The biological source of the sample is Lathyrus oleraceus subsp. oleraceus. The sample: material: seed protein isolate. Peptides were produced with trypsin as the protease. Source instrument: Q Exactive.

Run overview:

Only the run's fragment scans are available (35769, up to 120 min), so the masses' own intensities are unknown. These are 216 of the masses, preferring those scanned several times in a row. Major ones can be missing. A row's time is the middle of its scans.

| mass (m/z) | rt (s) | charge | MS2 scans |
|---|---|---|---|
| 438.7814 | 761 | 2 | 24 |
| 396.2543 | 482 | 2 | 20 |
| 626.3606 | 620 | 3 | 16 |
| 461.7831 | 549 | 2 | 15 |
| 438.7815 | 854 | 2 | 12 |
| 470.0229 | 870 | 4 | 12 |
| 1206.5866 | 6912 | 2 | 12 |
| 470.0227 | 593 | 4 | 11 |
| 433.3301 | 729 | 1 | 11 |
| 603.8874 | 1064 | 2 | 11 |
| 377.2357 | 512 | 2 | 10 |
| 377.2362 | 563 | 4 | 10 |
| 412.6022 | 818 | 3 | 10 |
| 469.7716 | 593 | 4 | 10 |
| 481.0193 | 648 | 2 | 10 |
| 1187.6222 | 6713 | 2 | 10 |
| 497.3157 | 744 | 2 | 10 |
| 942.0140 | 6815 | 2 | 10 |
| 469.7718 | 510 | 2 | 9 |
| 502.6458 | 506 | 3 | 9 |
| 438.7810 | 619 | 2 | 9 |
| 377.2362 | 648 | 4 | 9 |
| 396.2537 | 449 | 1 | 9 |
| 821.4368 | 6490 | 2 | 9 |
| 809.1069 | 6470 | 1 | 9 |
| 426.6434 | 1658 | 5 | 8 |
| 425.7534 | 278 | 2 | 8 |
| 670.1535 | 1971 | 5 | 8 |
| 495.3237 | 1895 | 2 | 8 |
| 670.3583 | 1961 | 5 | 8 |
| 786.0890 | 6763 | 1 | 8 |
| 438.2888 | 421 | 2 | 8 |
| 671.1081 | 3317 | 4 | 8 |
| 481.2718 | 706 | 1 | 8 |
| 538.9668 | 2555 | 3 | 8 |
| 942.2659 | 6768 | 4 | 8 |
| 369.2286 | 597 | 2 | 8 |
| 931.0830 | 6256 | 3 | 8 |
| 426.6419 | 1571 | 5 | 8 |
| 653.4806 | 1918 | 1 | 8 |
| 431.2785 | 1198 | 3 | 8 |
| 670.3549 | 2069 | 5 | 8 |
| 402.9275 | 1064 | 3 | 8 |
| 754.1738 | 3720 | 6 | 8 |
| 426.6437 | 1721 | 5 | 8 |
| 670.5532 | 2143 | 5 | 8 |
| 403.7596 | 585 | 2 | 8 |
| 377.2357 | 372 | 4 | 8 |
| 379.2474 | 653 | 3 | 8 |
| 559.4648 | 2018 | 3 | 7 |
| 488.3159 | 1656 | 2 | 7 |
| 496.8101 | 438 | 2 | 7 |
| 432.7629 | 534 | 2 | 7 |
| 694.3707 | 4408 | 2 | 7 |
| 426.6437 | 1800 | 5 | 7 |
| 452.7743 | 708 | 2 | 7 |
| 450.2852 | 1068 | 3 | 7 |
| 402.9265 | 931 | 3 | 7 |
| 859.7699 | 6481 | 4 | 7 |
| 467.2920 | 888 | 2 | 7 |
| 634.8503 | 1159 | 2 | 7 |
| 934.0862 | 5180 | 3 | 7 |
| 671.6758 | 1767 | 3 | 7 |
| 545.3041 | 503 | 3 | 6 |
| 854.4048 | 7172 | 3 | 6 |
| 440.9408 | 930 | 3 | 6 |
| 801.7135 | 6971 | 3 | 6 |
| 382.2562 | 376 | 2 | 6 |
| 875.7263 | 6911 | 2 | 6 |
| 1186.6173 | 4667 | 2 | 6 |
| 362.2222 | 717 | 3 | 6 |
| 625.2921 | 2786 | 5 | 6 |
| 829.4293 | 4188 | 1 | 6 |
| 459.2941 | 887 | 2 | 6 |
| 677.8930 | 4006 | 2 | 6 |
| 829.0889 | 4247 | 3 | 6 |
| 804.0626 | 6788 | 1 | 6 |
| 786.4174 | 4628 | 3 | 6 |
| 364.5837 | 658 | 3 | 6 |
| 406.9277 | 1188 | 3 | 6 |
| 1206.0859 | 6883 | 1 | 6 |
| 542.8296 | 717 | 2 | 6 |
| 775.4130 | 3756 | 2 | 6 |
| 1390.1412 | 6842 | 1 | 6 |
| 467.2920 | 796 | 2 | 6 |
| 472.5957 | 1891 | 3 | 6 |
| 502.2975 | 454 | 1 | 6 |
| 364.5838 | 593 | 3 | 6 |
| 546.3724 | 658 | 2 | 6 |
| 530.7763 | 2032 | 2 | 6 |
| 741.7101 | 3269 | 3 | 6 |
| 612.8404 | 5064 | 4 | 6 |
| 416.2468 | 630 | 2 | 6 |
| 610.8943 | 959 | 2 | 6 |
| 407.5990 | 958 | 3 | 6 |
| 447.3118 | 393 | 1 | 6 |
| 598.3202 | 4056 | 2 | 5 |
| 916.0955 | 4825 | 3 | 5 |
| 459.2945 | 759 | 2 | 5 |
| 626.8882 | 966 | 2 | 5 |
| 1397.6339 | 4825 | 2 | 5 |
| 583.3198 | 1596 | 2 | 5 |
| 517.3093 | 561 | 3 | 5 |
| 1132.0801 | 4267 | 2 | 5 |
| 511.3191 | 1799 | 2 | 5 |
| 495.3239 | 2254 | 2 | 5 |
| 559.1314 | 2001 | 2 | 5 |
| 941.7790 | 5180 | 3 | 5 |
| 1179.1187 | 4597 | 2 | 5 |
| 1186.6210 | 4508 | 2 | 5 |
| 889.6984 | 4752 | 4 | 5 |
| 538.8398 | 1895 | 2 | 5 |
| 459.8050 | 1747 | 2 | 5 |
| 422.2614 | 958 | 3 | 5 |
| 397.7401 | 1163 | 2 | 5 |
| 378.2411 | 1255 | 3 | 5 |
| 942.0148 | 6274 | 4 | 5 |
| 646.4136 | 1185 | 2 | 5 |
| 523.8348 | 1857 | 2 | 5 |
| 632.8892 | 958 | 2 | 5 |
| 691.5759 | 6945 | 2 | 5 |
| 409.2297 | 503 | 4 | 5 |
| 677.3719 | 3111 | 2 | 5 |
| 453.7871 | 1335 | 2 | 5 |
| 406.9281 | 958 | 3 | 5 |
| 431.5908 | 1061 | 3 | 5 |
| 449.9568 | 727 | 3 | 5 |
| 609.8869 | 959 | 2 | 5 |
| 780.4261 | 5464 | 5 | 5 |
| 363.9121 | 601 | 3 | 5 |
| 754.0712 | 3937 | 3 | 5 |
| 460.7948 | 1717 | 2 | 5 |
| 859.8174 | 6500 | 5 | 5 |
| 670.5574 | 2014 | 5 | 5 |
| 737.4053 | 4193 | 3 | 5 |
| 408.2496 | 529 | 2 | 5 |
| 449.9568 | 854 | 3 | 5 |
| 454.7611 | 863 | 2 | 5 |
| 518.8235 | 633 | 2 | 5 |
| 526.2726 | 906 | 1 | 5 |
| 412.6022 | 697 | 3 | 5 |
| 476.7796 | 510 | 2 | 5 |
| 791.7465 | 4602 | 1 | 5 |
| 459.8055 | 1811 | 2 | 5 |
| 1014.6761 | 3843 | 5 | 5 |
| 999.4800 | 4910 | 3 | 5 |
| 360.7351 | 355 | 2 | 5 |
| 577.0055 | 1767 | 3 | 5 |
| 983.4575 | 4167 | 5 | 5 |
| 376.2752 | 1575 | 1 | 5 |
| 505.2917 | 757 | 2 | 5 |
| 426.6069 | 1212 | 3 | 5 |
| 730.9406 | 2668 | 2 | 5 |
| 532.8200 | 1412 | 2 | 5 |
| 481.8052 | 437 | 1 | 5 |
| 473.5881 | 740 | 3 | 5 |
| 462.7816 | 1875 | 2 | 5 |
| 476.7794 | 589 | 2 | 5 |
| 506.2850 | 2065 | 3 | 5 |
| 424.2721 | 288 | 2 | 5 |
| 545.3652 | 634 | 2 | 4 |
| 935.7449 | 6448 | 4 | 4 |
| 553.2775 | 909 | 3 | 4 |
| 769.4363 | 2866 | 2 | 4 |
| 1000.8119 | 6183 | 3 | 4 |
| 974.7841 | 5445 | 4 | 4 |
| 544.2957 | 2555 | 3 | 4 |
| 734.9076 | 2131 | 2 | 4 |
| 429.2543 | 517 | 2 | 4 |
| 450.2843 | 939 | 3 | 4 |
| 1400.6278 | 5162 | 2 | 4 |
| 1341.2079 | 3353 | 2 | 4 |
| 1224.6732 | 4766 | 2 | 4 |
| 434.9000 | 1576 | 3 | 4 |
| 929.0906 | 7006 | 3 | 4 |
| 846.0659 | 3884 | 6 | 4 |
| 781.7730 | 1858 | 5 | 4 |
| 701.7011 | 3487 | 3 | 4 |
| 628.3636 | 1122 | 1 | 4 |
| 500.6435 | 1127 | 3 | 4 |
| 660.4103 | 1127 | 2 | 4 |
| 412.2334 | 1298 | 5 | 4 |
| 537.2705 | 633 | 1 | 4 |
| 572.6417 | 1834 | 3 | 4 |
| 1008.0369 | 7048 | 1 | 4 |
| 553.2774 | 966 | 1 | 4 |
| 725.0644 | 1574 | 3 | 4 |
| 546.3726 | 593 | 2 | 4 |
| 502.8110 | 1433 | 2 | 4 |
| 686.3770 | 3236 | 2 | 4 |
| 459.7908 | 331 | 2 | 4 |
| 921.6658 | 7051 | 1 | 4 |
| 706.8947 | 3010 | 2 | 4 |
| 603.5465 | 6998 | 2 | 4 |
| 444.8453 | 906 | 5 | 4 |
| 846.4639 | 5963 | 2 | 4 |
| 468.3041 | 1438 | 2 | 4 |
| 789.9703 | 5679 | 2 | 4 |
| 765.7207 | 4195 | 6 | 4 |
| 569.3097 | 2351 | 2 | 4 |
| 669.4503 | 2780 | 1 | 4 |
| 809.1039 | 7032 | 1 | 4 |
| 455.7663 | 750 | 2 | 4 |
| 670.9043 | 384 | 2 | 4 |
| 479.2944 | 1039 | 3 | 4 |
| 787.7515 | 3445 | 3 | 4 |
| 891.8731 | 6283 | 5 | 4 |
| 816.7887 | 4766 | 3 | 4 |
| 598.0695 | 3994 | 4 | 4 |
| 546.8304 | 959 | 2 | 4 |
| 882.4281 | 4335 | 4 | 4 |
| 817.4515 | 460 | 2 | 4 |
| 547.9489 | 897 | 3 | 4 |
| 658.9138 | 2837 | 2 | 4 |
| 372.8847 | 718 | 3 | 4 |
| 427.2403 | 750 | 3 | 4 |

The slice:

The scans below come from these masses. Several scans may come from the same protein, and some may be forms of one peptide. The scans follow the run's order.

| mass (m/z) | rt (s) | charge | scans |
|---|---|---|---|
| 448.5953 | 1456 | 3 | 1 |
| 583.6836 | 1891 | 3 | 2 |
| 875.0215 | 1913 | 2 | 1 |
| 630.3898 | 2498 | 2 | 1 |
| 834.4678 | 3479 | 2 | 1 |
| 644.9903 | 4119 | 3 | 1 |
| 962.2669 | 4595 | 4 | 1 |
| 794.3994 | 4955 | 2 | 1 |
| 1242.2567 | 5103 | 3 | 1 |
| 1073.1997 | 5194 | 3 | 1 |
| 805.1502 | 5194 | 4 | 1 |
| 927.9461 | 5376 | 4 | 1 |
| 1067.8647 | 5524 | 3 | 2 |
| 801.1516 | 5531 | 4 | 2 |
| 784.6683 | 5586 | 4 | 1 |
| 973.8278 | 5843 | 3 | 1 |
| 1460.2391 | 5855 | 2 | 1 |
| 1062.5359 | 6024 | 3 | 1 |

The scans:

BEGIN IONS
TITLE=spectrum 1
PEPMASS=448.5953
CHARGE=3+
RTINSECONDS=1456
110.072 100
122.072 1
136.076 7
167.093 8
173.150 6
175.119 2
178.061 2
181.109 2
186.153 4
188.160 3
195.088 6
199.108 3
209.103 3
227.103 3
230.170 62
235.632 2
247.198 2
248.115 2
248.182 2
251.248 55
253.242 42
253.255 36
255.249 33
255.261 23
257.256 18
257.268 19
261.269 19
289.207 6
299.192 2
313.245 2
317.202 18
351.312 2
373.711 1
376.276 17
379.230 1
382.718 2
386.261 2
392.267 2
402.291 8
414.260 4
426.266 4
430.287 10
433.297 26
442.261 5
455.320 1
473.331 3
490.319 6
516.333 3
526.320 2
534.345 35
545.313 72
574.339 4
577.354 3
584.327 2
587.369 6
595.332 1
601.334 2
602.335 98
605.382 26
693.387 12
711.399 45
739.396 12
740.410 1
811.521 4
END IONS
Proposed peptides:
  (tmt)-SIDGHATGK(tmt) (confidence 99%)
Protein: Enoyl reductase (ER) domain-containing protein (KIW84_074707, A0A9D5A093)
Peak identities: 110.072 (imm(H)), 167.093 (int GH-CO), 181.109 (int HA-CO), 195.088 (int GH), 209.103 (int HA), 230.170 (intact tag), 289.207 (a1), 317.202 (b1), 376.276 (y1), 402.291 (a2), 430.287 (b2), 433.297 (y2), 516.333 (y3-H2O), 534.345 (y3), 545.313 (b3), 574.339 (a4), 584.327 (b4-H2O), 587.369 (y4-H2O), 602.335 (b4), 605.382 (y4), 711.399 (a5), 739.396 (b5)

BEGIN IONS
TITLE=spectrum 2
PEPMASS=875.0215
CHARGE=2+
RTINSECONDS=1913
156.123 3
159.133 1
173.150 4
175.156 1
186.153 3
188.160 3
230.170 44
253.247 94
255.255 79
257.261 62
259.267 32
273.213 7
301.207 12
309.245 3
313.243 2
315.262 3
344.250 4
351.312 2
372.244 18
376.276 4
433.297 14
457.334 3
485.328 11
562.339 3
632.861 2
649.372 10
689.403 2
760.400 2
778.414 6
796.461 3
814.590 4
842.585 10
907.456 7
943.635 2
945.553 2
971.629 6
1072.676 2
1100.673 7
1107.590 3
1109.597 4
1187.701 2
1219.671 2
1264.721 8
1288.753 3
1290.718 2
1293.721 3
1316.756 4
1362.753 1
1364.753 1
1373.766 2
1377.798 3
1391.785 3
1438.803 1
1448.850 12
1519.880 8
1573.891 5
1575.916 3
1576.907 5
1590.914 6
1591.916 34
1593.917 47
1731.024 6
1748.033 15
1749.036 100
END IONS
Proposed peptides:
  (tmt)-AAIK(tmt)EESEGK(tmt) (confidence 99%)
Protein: Glyceraldehyde-3-phosphate dehydrogenase, cytosolic (GAPC1, P34922)
Peak identities: 230.170 (intact tag), 273.213 (a1), 301.207 (b1), 344.250 (a2), 372.244 (b2), 376.276 (y1), 433.297 (y2), 457.334 (a3), 485.328 (b3), 562.339 (y3), 632.861 (y7^2), 649.372 (y4), 689.403 (y8^2), 760.400 (y5-H2O), 778.414 (y5), 814.590 (a4), 842.585 (b4), 907.456 (y6), 943.635 (a5), 971.629 (b5), 1072.676 (a6), 1100.673 (b6), 1187.701 (b7), 1264.721 (y7), 1288.753 (a8), 1316.756 (b8), 1373.766 (b9), 1377.798 (y8), 1749.036 (prec)

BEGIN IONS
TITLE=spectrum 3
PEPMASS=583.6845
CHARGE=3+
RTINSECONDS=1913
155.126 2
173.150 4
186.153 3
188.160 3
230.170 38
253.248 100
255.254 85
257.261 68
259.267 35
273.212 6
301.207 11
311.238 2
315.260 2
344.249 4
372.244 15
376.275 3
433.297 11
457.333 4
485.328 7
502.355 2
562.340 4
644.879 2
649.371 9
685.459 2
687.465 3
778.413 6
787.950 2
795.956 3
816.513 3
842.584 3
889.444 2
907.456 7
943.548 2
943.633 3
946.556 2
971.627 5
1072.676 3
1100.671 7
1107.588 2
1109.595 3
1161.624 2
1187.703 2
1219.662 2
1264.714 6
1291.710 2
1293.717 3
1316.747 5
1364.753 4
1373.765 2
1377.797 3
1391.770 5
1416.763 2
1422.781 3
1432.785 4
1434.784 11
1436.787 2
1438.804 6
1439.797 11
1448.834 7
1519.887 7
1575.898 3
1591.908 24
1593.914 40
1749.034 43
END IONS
The same neutral mass as scan 2, in a different charge state and at about the same time. Recurring here: scan 2's y1, y2, y3, y4, y5, y6, y7 and y8.
Proposed peptides:
  (tmt)-AAIK(tmt)EESEGK(tmt) (confidence 99%)
Protein: Glyceraldehyde-3-phosphate dehydrogenase, cytosolic (GAPC1, P34922)
Peak identities: 230.170 (intact tag), 273.212 (a1), 301.207 (b1), 344.249 (a2), 372.244 (b2), 376.275 (y1), 433.297 (y2), 457.333 (a3), 485.328 (b3), 562.340 (y3), 649.371 (y4), 778.413 (y5), 842.584 (b4), 889.444 (y6-H2O), 907.456 (y6), 943.633 (a5), 971.627 (b5), 1072.676 (a6), 1100.671 (b6), 1187.703 (b7), 1264.714 (y7), 1316.747 (b8), 1373.765 (b9), 1377.797 (y8), 1448.834 (y9), 1749.034 (prec)

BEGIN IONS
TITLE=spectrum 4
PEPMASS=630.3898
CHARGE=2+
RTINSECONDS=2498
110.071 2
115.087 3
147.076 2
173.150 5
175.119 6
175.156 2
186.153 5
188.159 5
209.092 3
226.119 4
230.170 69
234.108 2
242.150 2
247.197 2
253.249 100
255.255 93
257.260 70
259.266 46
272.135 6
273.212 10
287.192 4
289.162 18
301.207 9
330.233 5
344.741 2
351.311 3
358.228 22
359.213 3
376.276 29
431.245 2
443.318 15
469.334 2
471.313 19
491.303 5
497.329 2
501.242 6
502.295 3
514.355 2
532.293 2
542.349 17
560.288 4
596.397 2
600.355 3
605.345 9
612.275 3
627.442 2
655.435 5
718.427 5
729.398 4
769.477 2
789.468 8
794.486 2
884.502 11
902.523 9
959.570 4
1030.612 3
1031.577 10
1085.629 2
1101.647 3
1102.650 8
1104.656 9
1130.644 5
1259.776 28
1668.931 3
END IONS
Proposed peptides:
  (tmt)-AGIALNDK(tmt) (confidence 99%)
Protein: Glyceraldehyde-3-phosphate dehydrogenase, cytosolic (GAPC1, P34922)
Peak identities: 230.170 (intact tag), 242.150 (int GIA), 273.212 (a1), 301.207 (b1), 330.233 (a2), 358.228 (b2), 376.276 (y1), 443.318 (a3), 471.313 (b3), 491.303 (y2), 514.355 (a4), 542.349 (b4), 605.345 (y3), 627.442 (a5), 655.435 (b5), 718.427 (y4), 769.477 (b6), 789.468 (y5), 884.502 (b7), 959.570 (y7), 1259.776 (prec)

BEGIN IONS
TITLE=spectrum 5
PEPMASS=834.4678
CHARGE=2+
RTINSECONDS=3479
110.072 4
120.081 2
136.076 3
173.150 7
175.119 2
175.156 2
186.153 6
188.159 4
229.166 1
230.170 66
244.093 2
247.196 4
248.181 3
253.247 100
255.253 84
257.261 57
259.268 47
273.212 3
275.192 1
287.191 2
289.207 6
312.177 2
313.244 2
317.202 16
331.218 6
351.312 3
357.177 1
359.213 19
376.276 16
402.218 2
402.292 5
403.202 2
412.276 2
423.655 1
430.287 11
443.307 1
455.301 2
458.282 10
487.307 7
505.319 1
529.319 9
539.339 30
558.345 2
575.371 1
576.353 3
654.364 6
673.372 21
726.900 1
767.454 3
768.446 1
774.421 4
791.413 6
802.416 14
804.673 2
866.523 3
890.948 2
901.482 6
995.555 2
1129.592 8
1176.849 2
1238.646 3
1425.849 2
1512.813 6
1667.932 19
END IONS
Proposed peptides:
  (tmt)-SLGADEVLDYK(tmt) (confidence 75%)
  (tmt)-SLGADEVIDYK(tmt) (confidence 20%)
I/L variants: identical fragment masses.
Protein: Enoyl reductase (ER) domain-containing protein (KIW84_074707, A0A9D5A093)
Peak identities (top candidate): 136.076 (imm(Y)), 230.170 (intact tag), 244.093 (int GAD), 289.207 (a1), 317.202 (b1), 357.177 (int LGAD), 376.276 (y1), 402.292 (a2), 412.276 (b2-H2O), 430.287 (b2), 487.307 (b3), 539.339 (y2), 558.345 (b4), 654.364 (y3), 673.372 (b5), 767.454 (y4), 774.421 (a6), 802.416 (b6), 866.523 (y5), 901.482 (b7), 995.555 (y6), 1129.592 (b9), 1238.646 (y9), 1667.932 (prec)

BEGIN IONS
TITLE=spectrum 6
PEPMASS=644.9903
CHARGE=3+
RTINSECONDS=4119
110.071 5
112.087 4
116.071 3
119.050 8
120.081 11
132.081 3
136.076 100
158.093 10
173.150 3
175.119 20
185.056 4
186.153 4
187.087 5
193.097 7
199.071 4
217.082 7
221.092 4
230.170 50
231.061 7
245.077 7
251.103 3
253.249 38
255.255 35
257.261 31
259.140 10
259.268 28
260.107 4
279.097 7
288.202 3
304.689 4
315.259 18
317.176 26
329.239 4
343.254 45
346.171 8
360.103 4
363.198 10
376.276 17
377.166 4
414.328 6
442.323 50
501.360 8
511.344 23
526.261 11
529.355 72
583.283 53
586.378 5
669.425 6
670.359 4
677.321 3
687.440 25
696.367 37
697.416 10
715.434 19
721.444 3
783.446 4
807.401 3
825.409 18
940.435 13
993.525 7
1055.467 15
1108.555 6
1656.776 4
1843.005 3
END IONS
Proposed peptides:
  (tmt)-LVSWYDN(deam)ELGYSTR (confidence 99%)
Protein: Glyceraldehyde-3-phosphate dehydrogenase, cytosolic (GAPC1, P34922)
Peak identities: 112.087 (imm(R-NH3)), 136.076 (imm(Y)), 158.093 (y1-NH3), 175.119 (y1), 193.097 (int GY-CO), 217.082 (int N(deam)E-CO), 221.092 (int GY), 230.170 (intact tag), 231.061 (int DN(deam)), 245.077 (int N(deam)E), 251.103 (int YS), 259.140 (y2-NH3), 279.097 (int YD), 315.259 (a1), 343.254 (b1), 346.171 (y3-NH3), 360.103 (int DN(deam)E), 363.198 (y3), 414.328 (a2), 442.323 (b2), 501.360 (a3), 511.344 (b3-H2O), 526.261 (y4), 529.355 (b3), 583.283 (y5), 687.440 (a4), 696.367 (y6), 715.434 (b4), 807.401 (y7-H2O), 825.409 (y7), 940.435 (y8), 993.525 (b6), 1055.467 (y9), 1108.555 (b7)

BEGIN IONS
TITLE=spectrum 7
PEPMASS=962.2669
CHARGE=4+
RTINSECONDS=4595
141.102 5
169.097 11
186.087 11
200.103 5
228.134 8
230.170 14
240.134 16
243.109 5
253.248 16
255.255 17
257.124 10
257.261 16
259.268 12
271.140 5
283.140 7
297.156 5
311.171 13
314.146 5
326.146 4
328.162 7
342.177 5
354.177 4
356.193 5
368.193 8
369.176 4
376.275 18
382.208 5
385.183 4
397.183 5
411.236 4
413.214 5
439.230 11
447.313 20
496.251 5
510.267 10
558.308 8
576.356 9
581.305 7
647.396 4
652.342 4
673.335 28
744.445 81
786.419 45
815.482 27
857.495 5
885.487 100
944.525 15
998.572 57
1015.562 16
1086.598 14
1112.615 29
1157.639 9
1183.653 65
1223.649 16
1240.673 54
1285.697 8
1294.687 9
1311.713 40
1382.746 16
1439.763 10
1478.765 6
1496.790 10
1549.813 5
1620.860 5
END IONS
Proposed peptides:
  (tmt)-NVDDLVLNAGAAGGAAVVSAGGAAPAAAGAAAAEAPAEAK(tmt) (confidence 99%)
Protein: 60S acidic ribosomal protein P1 (KIW84_052253, A0A9D5AEN7)
Peak identities: 141.102 (int AP-CO), 169.097 (int AP), 186.087 (int NA), 200.103 (int AGA), 228.134 (int LN), 230.170 (intact tag), 240.134 (int AAP), 243.109 (int NAG), 257.124 (int GAAG), 271.140 (int AGAA), 297.156 (int GAAP), 311.171 (int AAPA), 314.146 (int NAGA), 356.193 (int LNAG), 368.193 (int PAAAG), 369.176 (int AEAP), 376.275 (y1), 439.230 (int PAAAGA), 447.313 (y2), 558.308 (b3), 576.356 (y3), 647.396 (y4), 673.335 (b4), 744.445 (y5), 786.419 (b5), 815.482 (y6), 857.495 (a6), 885.487 (b6), 944.525 (y7), 998.572 (b7), 1015.562 (y8), 1086.598 (y9), 1112.615 (b8), 1157.639 (y10), 1183.653 (b9), 1223.649 (b10-NH3), 1240.673 (b10), 1285.697 (y12), 1294.687 (b11-NH3), 1311.713 (b11), 1382.746 (b12), 1439.763 (b13), 1496.790 (b14), 1549.813 (b15-H2O), 1620.860 (b16-H2O)

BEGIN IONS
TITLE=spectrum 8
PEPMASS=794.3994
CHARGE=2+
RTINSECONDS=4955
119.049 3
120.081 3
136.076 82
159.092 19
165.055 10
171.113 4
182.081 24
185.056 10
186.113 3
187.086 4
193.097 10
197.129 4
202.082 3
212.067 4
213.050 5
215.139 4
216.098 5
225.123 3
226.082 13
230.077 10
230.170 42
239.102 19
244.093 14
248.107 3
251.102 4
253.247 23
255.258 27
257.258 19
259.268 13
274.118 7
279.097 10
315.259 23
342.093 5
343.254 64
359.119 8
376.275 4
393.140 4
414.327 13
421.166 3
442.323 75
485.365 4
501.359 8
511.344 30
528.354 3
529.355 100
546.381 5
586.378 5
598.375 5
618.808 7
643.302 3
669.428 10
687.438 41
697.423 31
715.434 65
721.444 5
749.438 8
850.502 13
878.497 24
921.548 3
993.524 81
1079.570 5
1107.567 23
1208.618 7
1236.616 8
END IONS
Against scan 6, the neutral mass is about 345.16 Da lighter. Shared peaks include that scan's b1, b2, b3, b4 and b6.
Proposed peptides:
  (tmt)-LVSWYDNELGY (confidence 99%)
Protein: Glyceraldehyde-3-phosphate dehydrogenase, cytosolic (GAPC1, P34922)
Peak identities: 136.076 (imm(Y)), 159.092 (imm(W)), 171.113 (int LG), 182.081 (y1), 202.082 (int DN-CO), 216.098 (int NE-CO), 226.082 (int NE-H2O), 230.077 (int DN), 230.170 (intact tag), 239.102 (y2), 244.093 (int NE), 251.102 (int YD-CO), 274.118 (int SW), 279.097 (int YD), 315.259 (a1), 343.254 (b1), 359.119 (int DNE), 393.140 (int YDN), 414.327 (a2), 442.323 (b2), 501.359 (a3), 511.344 (b3-H2O), 529.355 (b3), 687.438 (a4), 697.423 (b4-H2O), 715.434 (b4), 850.502 (a5), 878.497 (b5), 993.524 (b6), 1079.570 (a7), 1107.567 (b7), 1208.618 (a8), 1236.616 (b8)

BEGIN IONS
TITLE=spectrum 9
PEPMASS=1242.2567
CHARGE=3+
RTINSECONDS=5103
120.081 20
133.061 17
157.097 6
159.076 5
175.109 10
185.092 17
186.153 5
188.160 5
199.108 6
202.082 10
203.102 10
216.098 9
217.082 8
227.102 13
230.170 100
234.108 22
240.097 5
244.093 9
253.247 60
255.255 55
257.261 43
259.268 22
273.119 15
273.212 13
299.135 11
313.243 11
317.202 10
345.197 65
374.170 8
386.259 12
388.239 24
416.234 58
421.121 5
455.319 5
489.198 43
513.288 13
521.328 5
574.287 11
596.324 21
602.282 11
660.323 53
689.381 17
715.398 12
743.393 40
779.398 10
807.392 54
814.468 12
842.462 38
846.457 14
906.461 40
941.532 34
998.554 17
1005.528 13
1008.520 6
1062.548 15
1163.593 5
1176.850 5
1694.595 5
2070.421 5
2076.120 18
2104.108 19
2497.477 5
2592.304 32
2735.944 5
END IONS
Proposed peptides:
  [+229.1629]-DAPM[+15.9949]FVVGVNENEYK[+229.1629]PEFDIISNASC[+45.9877]TTN (confidence 90%)
Protein: Glyceraldehyde-3-phosphate dehydrogenase, cytosolic (GAPC1, P34922)
Peak identities: 120.081 (imm(F)), 133.061 (y1), 216.098 (y2-H2O), 217.082 (y2-NH3), 230.170 (intact tag), 234.108 (y2), 273.119 (int SNA), 317.202 (a1), 345.197 (b1), 374.170 (int PEF), 388.239 (a2), 416.234 (b2), 489.198 (int PEFD), 513.288 (b3), 596.324 (b4-CH4SO), 602.282 (int PEFDI), 660.323 (b4), 743.393 (b5-CH4SO), 779.398 (a5), 807.392 (b5), 842.462 (b6-CH4SO), 906.461 (b6), 941.532 (b7-CH4SO), 998.554 (b8-CH4SO), 1005.528 (b7), 1062.548 (b8), 2104.108 (b15-CH4SO), 2592.304 (b19-CH4SO)

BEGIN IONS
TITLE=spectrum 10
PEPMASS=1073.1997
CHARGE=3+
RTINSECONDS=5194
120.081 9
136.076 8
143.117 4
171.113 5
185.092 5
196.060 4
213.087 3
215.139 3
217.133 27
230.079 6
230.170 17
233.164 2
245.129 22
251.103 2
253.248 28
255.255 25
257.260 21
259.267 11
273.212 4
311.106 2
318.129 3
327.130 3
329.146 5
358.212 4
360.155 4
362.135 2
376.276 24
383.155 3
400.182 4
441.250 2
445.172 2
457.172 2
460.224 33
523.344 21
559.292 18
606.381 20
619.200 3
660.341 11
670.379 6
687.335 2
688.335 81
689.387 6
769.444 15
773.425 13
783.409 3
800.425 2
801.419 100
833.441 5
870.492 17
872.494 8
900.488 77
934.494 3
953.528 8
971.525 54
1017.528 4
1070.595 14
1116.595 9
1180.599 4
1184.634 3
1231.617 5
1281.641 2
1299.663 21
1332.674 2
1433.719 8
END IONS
Proposed peptides:
  (tmt)-DDVELVAVNDPFITTDYM(ox)TYM(ox)FK(tmt) (confidence 99%)
Protein: Glyceraldehyde-3-phosphate dehydrogenase, cytosolic (GAPC1, P34922)
Peak identities: 120.081 (imm(F)), 136.076 (imm(Y)), 143.117 (int VA-CO), 171.113 (int VA), 185.092 (int DP-CO), 213.087 (int DP), 215.139 (int IT), 217.133 (int PF-CO), 230.079 (int ND), 230.170 (intact tag), 245.129 (int PF), 311.106 (int YM(ox)), 318.129 (int TTD), 327.130 (int NDP), 329.146 (int VND), 358.212 (int PFI), 360.155 (int DPF), 376.276 (y1), 400.182 (int AVND), 460.224 (b2), 523.344 (y2), 559.292 (b3), 606.381 (y3-CH4SO), 660.341 (a4), 670.379 (y3), 688.335 (b4), 769.444 (y4-CH4SO), 773.425 (a5), 783.409 (b5-H2O), 801.419 (b5), 833.441 (y4), 870.492 (y5-CH4SO), 872.494 (a6), 900.488 (b6), 934.494 (y5), 971.525 (b7), 1017.528 (y6-CH4SO), 1070.595 (b8), 1184.634 (b9), 1281.641 (b10-H2O), 1299.663 (b10)

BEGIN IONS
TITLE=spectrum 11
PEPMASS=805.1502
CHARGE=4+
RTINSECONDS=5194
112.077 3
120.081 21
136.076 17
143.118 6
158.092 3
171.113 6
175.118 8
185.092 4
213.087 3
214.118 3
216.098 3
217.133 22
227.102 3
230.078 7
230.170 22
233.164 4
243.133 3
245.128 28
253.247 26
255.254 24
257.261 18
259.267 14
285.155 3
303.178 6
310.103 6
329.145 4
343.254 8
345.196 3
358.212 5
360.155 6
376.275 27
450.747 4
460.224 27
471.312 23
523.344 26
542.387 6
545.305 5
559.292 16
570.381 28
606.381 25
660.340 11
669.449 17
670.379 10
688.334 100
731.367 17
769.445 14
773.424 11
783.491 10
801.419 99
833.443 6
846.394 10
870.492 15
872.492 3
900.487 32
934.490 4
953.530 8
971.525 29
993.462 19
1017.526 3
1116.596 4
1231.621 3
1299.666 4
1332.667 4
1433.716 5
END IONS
Same neutral mass as scan 10, at another charge and at about the same time. Shared peaks include scan 10's b6, b7, b10, y1, y2, y3, y4 and y5.
Proposed peptides:
  (tmt)-DDVELVAVNDPFITTDYM(ox)TYM(ox)FK(tmt) (confidence 99%)
Protein: Glyceraldehyde-3-phosphate dehydrogenase, cytosolic (GAPC1, P34922)
Peak identities: 120.081 (imm(F)), 136.076 (imm(Y)), 143.118 (int VA-CO), 171.113 (int VA), 185.092 (int DP-CO), 213.087 (int DP), 214.118 (int VN), 217.133 (int PF-CO), 230.078 (int ND), 230.170 (intact tag), 243.133 (int EL), 245.128 (int PF), 285.155 (int AVN), 329.145 (int VND), 345.196 (b1), 358.212 (int PFI), 360.155 (int DPF), 376.275 (y1), 460.224 (b2), 523.344 (y2), 559.292 (b3), 606.381 (y3-CH4SO), 660.340 (a4), 670.379 (y3), 688.334 (b4), 769.445 (y4-CH4SO), 773.424 (a5), 801.419 (b5), 833.443 (y4), 870.492 (y5-CH4SO), 872.492 (a6), 900.487 (b6), 934.490 (y5), 971.525 (b7), 1017.526 (y6-CH4SO), 1299.666 (b10)

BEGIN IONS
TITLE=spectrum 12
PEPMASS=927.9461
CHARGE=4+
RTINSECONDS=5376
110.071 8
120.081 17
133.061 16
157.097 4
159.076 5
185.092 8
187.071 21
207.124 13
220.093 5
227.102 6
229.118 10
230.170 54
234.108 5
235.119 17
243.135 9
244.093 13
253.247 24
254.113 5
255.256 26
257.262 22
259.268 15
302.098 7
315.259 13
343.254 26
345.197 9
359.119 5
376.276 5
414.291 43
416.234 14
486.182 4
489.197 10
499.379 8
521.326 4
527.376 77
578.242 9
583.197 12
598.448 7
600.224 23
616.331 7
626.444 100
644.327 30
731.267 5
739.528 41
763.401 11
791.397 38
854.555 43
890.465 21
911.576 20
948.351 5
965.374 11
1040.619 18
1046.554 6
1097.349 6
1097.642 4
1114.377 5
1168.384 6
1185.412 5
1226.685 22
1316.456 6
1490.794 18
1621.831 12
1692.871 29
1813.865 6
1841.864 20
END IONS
Compared with scan 9, the neutral mass is about 15.99 Da lighter. Shared peaks include scan 9's b1, b2, y1 and y2. Moved by the same mass: scan 9's b4 to 644.327, b5 to 791.397, b6 to 890.465, b8 to 1046.554.
Proposed peptides:
  [+229.1629]-DAPMFVVGVNENEYK[+229.1629]PEFDIISNASC[+45.9877]TTN (confidence 90%)
Protein: Glyceraldehyde-3-phosphate dehydrogenase, cytosolic (GAPC1, P34922)
Peak identities: 120.081 (imm(F)), 133.061 (y1), 230.170 (intact tag), 234.108 (y2), 345.197 (b1), 416.234 (b2), 616.331 (a4), 644.327 (b4), 763.401 (a5), 791.397 (b5), 890.465 (b6), 1046.554 (b8)

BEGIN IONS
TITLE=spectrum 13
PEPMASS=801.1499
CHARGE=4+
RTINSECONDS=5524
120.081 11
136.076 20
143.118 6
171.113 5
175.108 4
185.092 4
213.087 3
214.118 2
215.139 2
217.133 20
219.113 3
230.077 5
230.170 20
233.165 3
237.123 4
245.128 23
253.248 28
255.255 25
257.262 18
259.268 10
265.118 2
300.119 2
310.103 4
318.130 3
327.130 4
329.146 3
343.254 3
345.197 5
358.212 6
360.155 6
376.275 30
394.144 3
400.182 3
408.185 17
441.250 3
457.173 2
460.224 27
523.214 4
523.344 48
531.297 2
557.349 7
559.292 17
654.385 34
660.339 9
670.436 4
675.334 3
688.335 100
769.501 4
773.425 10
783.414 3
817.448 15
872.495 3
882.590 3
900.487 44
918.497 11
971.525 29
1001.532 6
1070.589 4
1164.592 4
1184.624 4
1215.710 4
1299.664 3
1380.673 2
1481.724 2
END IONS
Relative to scan 11, this peptide measures about 16.00 Da lighter. Recurring here: that scan's b2, b3, b4, b6, b7, b10, y1 and y2. Moved by the same mass: scan 11's y3 to 654.385, y4 to 817.448, y5 to 918.497.
Proposed peptides:
  (tmt)-DDVELVAVNDPFITTDYM(ox)TYMFK(tmt) (confidence 99%)
Protein: Glyceraldehyde-3-phosphate dehydrogenase, cytosolic (GAPC1, P34922)
Peak identities: 120.081 (imm(F)), 136.076 (imm(Y)), 143.118 (int VA-CO), 171.113 (int VA), 185.092 (int DP-CO), 213.087 (int DP), 214.118 (int VN), 215.139 (int IT), 217.133 (int PF-CO), 230.077 (int ND), 230.170 (intact tag), 237.123 (int TY-CO), 245.128 (int PF), 265.118 (int TY), 300.119 (int TTD-H2O), 318.130 (int TTD), 327.130 (int NDP), 329.146 (int VND), 345.197 (b1), 358.212 (int PFI), 360.155 (int DPF), 376.275 (y1), 400.182 (int AVND), 460.224 (b2), 523.344 (y2), 531.297 (a3), 559.292 (b3), 654.385 (y3), 660.339 (a4), 675.334 (int PFITTD), 688.335 (b4), 783.414 (b5-H2O), 817.448 (y4), 872.495 (a6), 900.487 (b6), 918.497 (y5), 971.525 (b7), 1001.532 (y6-CH4SO), 1070.589 (b8), 1164.592 (y7-CH4SO), 1299.664 (b10), 1380.673 (y9-CH4SO), 1481.724 (y10-CH4SO)

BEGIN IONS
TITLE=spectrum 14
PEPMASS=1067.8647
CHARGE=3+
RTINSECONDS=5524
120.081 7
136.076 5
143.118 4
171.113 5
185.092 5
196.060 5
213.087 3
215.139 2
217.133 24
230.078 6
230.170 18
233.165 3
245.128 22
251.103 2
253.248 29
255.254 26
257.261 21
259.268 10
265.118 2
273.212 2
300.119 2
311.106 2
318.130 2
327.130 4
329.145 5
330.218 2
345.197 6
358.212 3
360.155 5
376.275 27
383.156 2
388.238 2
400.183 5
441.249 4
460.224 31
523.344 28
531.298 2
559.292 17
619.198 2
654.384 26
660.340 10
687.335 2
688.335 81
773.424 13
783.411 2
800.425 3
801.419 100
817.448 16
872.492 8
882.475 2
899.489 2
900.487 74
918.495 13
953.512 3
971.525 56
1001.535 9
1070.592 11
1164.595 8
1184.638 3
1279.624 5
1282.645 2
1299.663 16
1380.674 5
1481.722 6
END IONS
The same neutral mass as scan 13, in a different charge state and at about the same time. Shared peaks include that scan's b7, b8, b10, y1, y2, y3, y4 and y5.
Proposed peptides:
  (tmt)-DDVELVAVNDPFITTDYM(ox)TYMFK(tmt) (confidence 99%)
Protein: Glyceraldehyde-3-phosphate dehydrogenase, cytosolic (GAPC1, P34922)
Peak identities: 120.081 (imm(F)), 136.076 (imm(Y)), 143.118 (int VA-CO), 171.113 (int VA), 185.092 (int DP-CO), 213.087 (int DP), 215.139 (int IT), 217.133 (int PF-CO), 230.078 (int ND), 230.170 (intact tag), 245.128 (int PF), 265.118 (int TY), 300.119 (int TTD-H2O), 311.106 (int YM(ox)), 318.130 (int TTD), 327.130 (int NDP), 329.145 (int VND), 345.197 (b1), 358.212 (int PFI), 360.155 (int DPF), 376.275 (y1), 400.183 (int AVND), 460.224 (b2), 523.344 (y2), 531.298 (a3), 559.292 (b3), 654.384 (y3), 660.340 (a4), 688.335 (b4), 773.424 (a5), 783.411 (b5-H2O), 800.425 (y4-NH3), 801.419 (b5), 817.448 (y4), 872.492 (a6), 882.475 (b6-H2O), 900.487 (b6), 918.495 (y5), 953.512 (b7-H2O), 971.525 (b7), 1001.535 (y6-CH4SO), 1070.592 (b8), 1164.595 (y7-CH4SO), 1184.638 (b9), 1279.624 (y8-CH4SO), 1282.645 (b10-NH3), 1299.663 (b10), 1380.674 (y9-CH4SO), 1481.722 (y10-CH4SO)

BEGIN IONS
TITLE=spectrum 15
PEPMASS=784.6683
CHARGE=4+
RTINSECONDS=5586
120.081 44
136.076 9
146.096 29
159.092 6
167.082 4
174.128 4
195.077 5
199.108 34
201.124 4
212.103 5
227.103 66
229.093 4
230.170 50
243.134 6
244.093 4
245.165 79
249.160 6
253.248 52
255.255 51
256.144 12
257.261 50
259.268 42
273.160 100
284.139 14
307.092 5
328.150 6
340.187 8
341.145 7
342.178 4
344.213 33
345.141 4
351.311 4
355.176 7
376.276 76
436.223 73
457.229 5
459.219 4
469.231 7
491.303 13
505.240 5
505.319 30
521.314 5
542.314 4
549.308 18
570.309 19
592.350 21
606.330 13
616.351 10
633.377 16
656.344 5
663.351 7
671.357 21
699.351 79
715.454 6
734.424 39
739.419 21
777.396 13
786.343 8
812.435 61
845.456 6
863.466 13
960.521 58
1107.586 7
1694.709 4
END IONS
Proposed peptides:
  (tmt)-NPEEIPWASTGADIIVESTGVFTDK(tmt) as its M+1 isotope (confidence 90%)
Protein: Glyceraldehyde-3-phosphate dehydrogenase, cytosolic (GAPC1, P34922)
Peak identities: 120.081 (imm(F)), 159.092 (imm(W)), 230.170 (intact tag), 244.093 (int GAD), 340.187 (int EIP), 344.213 (b1), 345.141 (int TGAD), 355.176 (int PWA), 376.276 (y1), 469.231 (int PEEI), 491.303 (y2), 542.314 (a3), 570.309 (b3), 592.350 (y3), 671.357 (a4), 699.351 (b4), 739.419 (y4), 812.435 (b5)

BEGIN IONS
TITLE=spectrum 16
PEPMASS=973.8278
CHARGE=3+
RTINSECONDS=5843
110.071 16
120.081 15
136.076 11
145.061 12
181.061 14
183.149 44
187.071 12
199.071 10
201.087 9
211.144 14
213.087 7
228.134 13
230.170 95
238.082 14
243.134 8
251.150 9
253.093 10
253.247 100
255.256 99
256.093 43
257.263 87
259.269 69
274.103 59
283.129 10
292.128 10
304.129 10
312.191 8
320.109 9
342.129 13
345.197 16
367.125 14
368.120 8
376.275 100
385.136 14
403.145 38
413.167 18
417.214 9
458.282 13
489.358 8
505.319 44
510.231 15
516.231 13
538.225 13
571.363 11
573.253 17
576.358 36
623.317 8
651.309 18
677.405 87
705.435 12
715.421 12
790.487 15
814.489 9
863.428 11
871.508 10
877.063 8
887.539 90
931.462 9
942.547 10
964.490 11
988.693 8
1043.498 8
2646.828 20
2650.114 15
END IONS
Proposed peptides:
  [+42.0106]-SSGELGC[+45.9877]IYASLILHDDGIPITAEK[+229.1629] (confidence 90%)
Protein: 60S acidic ribosomal protein P1 (KIW84_052253, A0A9D5AEN7)
Peak identities: 110.071 (imm(H)), 136.076 (imm(Y)), 199.071 (b2-H2O), 230.170 (intact tag), 256.093 (b3-H2O), 274.103 (b3), 312.191 (int PIT), 320.109 (int LGC[+45.9877]), 368.120 (int HDD), 376.275 (y1), 385.136 (b4-H2O), 403.145 (b4), 505.319 (y2), 516.231 (b5), 573.253 (b6), 576.358 (y3), 677.405 (y4), 790.487 (y5), 887.539 (y6)

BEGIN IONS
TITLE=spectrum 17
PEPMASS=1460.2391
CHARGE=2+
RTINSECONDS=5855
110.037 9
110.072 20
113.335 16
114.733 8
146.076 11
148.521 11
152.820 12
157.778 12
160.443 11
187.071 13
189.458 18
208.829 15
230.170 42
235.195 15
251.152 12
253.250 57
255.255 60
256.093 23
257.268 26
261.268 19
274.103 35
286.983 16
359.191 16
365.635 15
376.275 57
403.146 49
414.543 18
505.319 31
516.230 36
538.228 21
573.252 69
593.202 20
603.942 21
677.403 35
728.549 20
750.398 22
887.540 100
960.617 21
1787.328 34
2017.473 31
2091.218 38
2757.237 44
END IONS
Same neutral mass as scan 16, in a different charge state and at about the same time. Recurring here: scan 16's b3, b4, b5, b6, y1, y2, y4 and y6.
Proposed peptides:
  [+42.0106]-SSGELGC[+45.9877]IYASLILHDDGIPITAEK[+229.1629] (confidence 90%)
Protein: 60S acidic ribosomal protein P1 (KIW84_052253, A0A9D5AEN7)
Peak identities: 110.072 (imm(H)), 230.170 (intact tag), 256.093 (b3-H2O), 274.103 (b3), 376.275 (y1), 403.146 (b4), 505.319 (y2), 516.230 (b5), 573.252 (b6), 677.403 (y4), 887.540 (y6)

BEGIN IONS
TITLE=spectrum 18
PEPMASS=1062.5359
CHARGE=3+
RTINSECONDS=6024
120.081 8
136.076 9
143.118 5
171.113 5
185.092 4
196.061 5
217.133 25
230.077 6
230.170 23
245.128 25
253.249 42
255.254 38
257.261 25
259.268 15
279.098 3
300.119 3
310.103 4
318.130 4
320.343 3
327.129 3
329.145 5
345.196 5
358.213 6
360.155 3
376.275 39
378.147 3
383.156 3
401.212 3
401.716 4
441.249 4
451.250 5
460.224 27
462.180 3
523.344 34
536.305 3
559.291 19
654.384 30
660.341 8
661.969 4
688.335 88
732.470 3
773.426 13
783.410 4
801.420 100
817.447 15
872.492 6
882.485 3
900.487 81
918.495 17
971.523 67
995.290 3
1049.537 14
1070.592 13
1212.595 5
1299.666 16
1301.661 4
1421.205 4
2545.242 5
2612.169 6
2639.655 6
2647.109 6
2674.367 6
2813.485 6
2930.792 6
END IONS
Against scan 13, this peptide measures about 15.98 Da lighter. Recurring here: scan 13's b7, b8, b10, y1, y2, y3, y4 and y5.
Proposed peptides:
  (tmt)-DDVELVAVNDPFITTDYMTYMFK(tmt) (confidence 99%)
Protein: Glyceraldehyde-3-phosphate dehydrogenase, cytosolic (GAPC1, P34922)
Peak identities: 120.081 (imm(F)), 136.076 (imm(Y)), 143.118 (int VA-CO), 171.113 (int VA), 217.133 (int PF-CO), 230.077 (int ND), 230.170 (intact tag), 245.128 (int PF), 279.098 (int DY), 300.119 (int TTD-H2O), 318.130 (int TTD), 327.129 (int NDP), 329.145 (int VND), 345.196 (b1), 358.213 (int PFI), 360.155 (int DPF), 376.275 (y1), 460.224 (b2), 523.344 (y2), 559.291 (b3), 654.384 (y3), 660.341 (a4), 688.335 (b4), 773.426 (a5), 783.410 (b5-H2O), 801.420 (b5), 817.447 (y4), 872.492 (a6), 882.485 (b6-H2O), 900.487 (b6), 918.495 (y5), 971.523 (b7), 1049.537 (y6), 1070.592 (b8), 1212.595 (y7), 1299.666 (b10), 1421.205 (y22^2)

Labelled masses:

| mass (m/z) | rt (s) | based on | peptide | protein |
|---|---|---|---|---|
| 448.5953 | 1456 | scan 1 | (tmt)-SIDGHATGK(tmt) | Enoyl reductase (ER) domain-containing protein (A0A9D5A093) |
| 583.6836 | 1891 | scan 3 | (tmt)-AAIK(tmt)EESEGK(tmt) | GAPC1 |
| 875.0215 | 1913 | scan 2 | (tmt)-AAIK(tmt)EESEGK(tmt) | GAPC1 |
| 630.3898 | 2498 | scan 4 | (tmt)-AGIALNDK(tmt) | GAPC1 |
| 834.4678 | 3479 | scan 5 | (tmt)-SLGADEVLDYK(tmt) (I or L uncertain) | Enoyl reductase (ER) domain-containing protein (A0A9D5A093) |
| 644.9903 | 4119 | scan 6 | (tmt)-LVSWYDN(deam)ELGYSTR | GAPC1 |
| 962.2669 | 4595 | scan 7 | (tmt)-NVDDLVLNAGAAGGAAVVSAGGAAPAAAGAAAAEAPAEAK(tmt) | 60S acidic ribosomal protein P1 (A0A9D5AEN7) |
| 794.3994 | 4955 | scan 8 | (tmt)-LVSWYDNELGY | GAPC1 |
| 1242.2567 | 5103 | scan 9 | [+229.1629]-DAPM[+15.9949]FVVGVNENEYK[+229.1629]PEFDIISNASC[+45.9877]TTN | GAPC1 |
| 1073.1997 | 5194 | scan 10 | (tmt)-DDVELVAVNDPFITTDYM(ox)TYM(ox)FK(tmt) | GAPC1 |
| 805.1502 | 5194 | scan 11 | (tmt)-DDVELVAVNDPFITTDYM(ox)TYM(ox)FK(tmt) | GAPC1 |
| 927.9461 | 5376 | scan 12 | [+229.1629]-DAPMFVVGVNENEYK[+229.1629]PEFDIISNASC[+45.9877]TTN | GAPC1 |
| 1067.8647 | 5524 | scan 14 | (tmt)-DDVELVAVNDPFITTDYM(ox)TYMFK(tmt) | GAPC1 |
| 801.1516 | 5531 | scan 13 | (tmt)-DDVELVAVNDPFITTDYM(ox)TYMFK(tmt) | GAPC1 |
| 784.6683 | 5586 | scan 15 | (tmt)-NPEEIPWASTGADIIVESTGVFTDK(tmt) as its M+1 isotope | GAPC1 |
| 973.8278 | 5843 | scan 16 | [+42.0106]-SSGELGC[+45.9877]IYASLILHDDGIPITAEK[+229.1629] | 60S acidic ribosomal protein P1 (A0A9D5AEN7) |
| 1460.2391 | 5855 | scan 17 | [+42.0106]-SSGELGC[+45.9877]IYASLILHDDGIPITAEK[+229.1629] | 60S acidic ribosomal protein P1 (A0A9D5AEN7) |
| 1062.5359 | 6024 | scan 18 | (tmt)-DDVELVAVNDPFITTDYMTYMFK(tmt) | GAPC1 |

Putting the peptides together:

- Scans 1 and 5: 2 peptides of Enoyl reductase (ER) domain-containing protein (KIW84_074707, A0A9D5A093). These scans cover residues 198-208 and 317-325 of its 330 residues.
- Scans 2, 3, 4, 6, 8, 9, 10, 11, 12, 13, 14, 15 and 18: 7 peptides of Glyceraldehyde-3-phosphate dehydrogenase, cytosolic (GAPC1, P34922). These scans cover residues 27-49, 84-108, 130-158, 263-272, 302-309 and 313-326 of its 338 residues.
- Scans 7, 16 and 17: 2 peptides of 60S acidic ribosomal protein P1 (KIW84_052253, A0A9D5AEN7). These scans cover residues 2-26 and 54-93 of its 114 residues.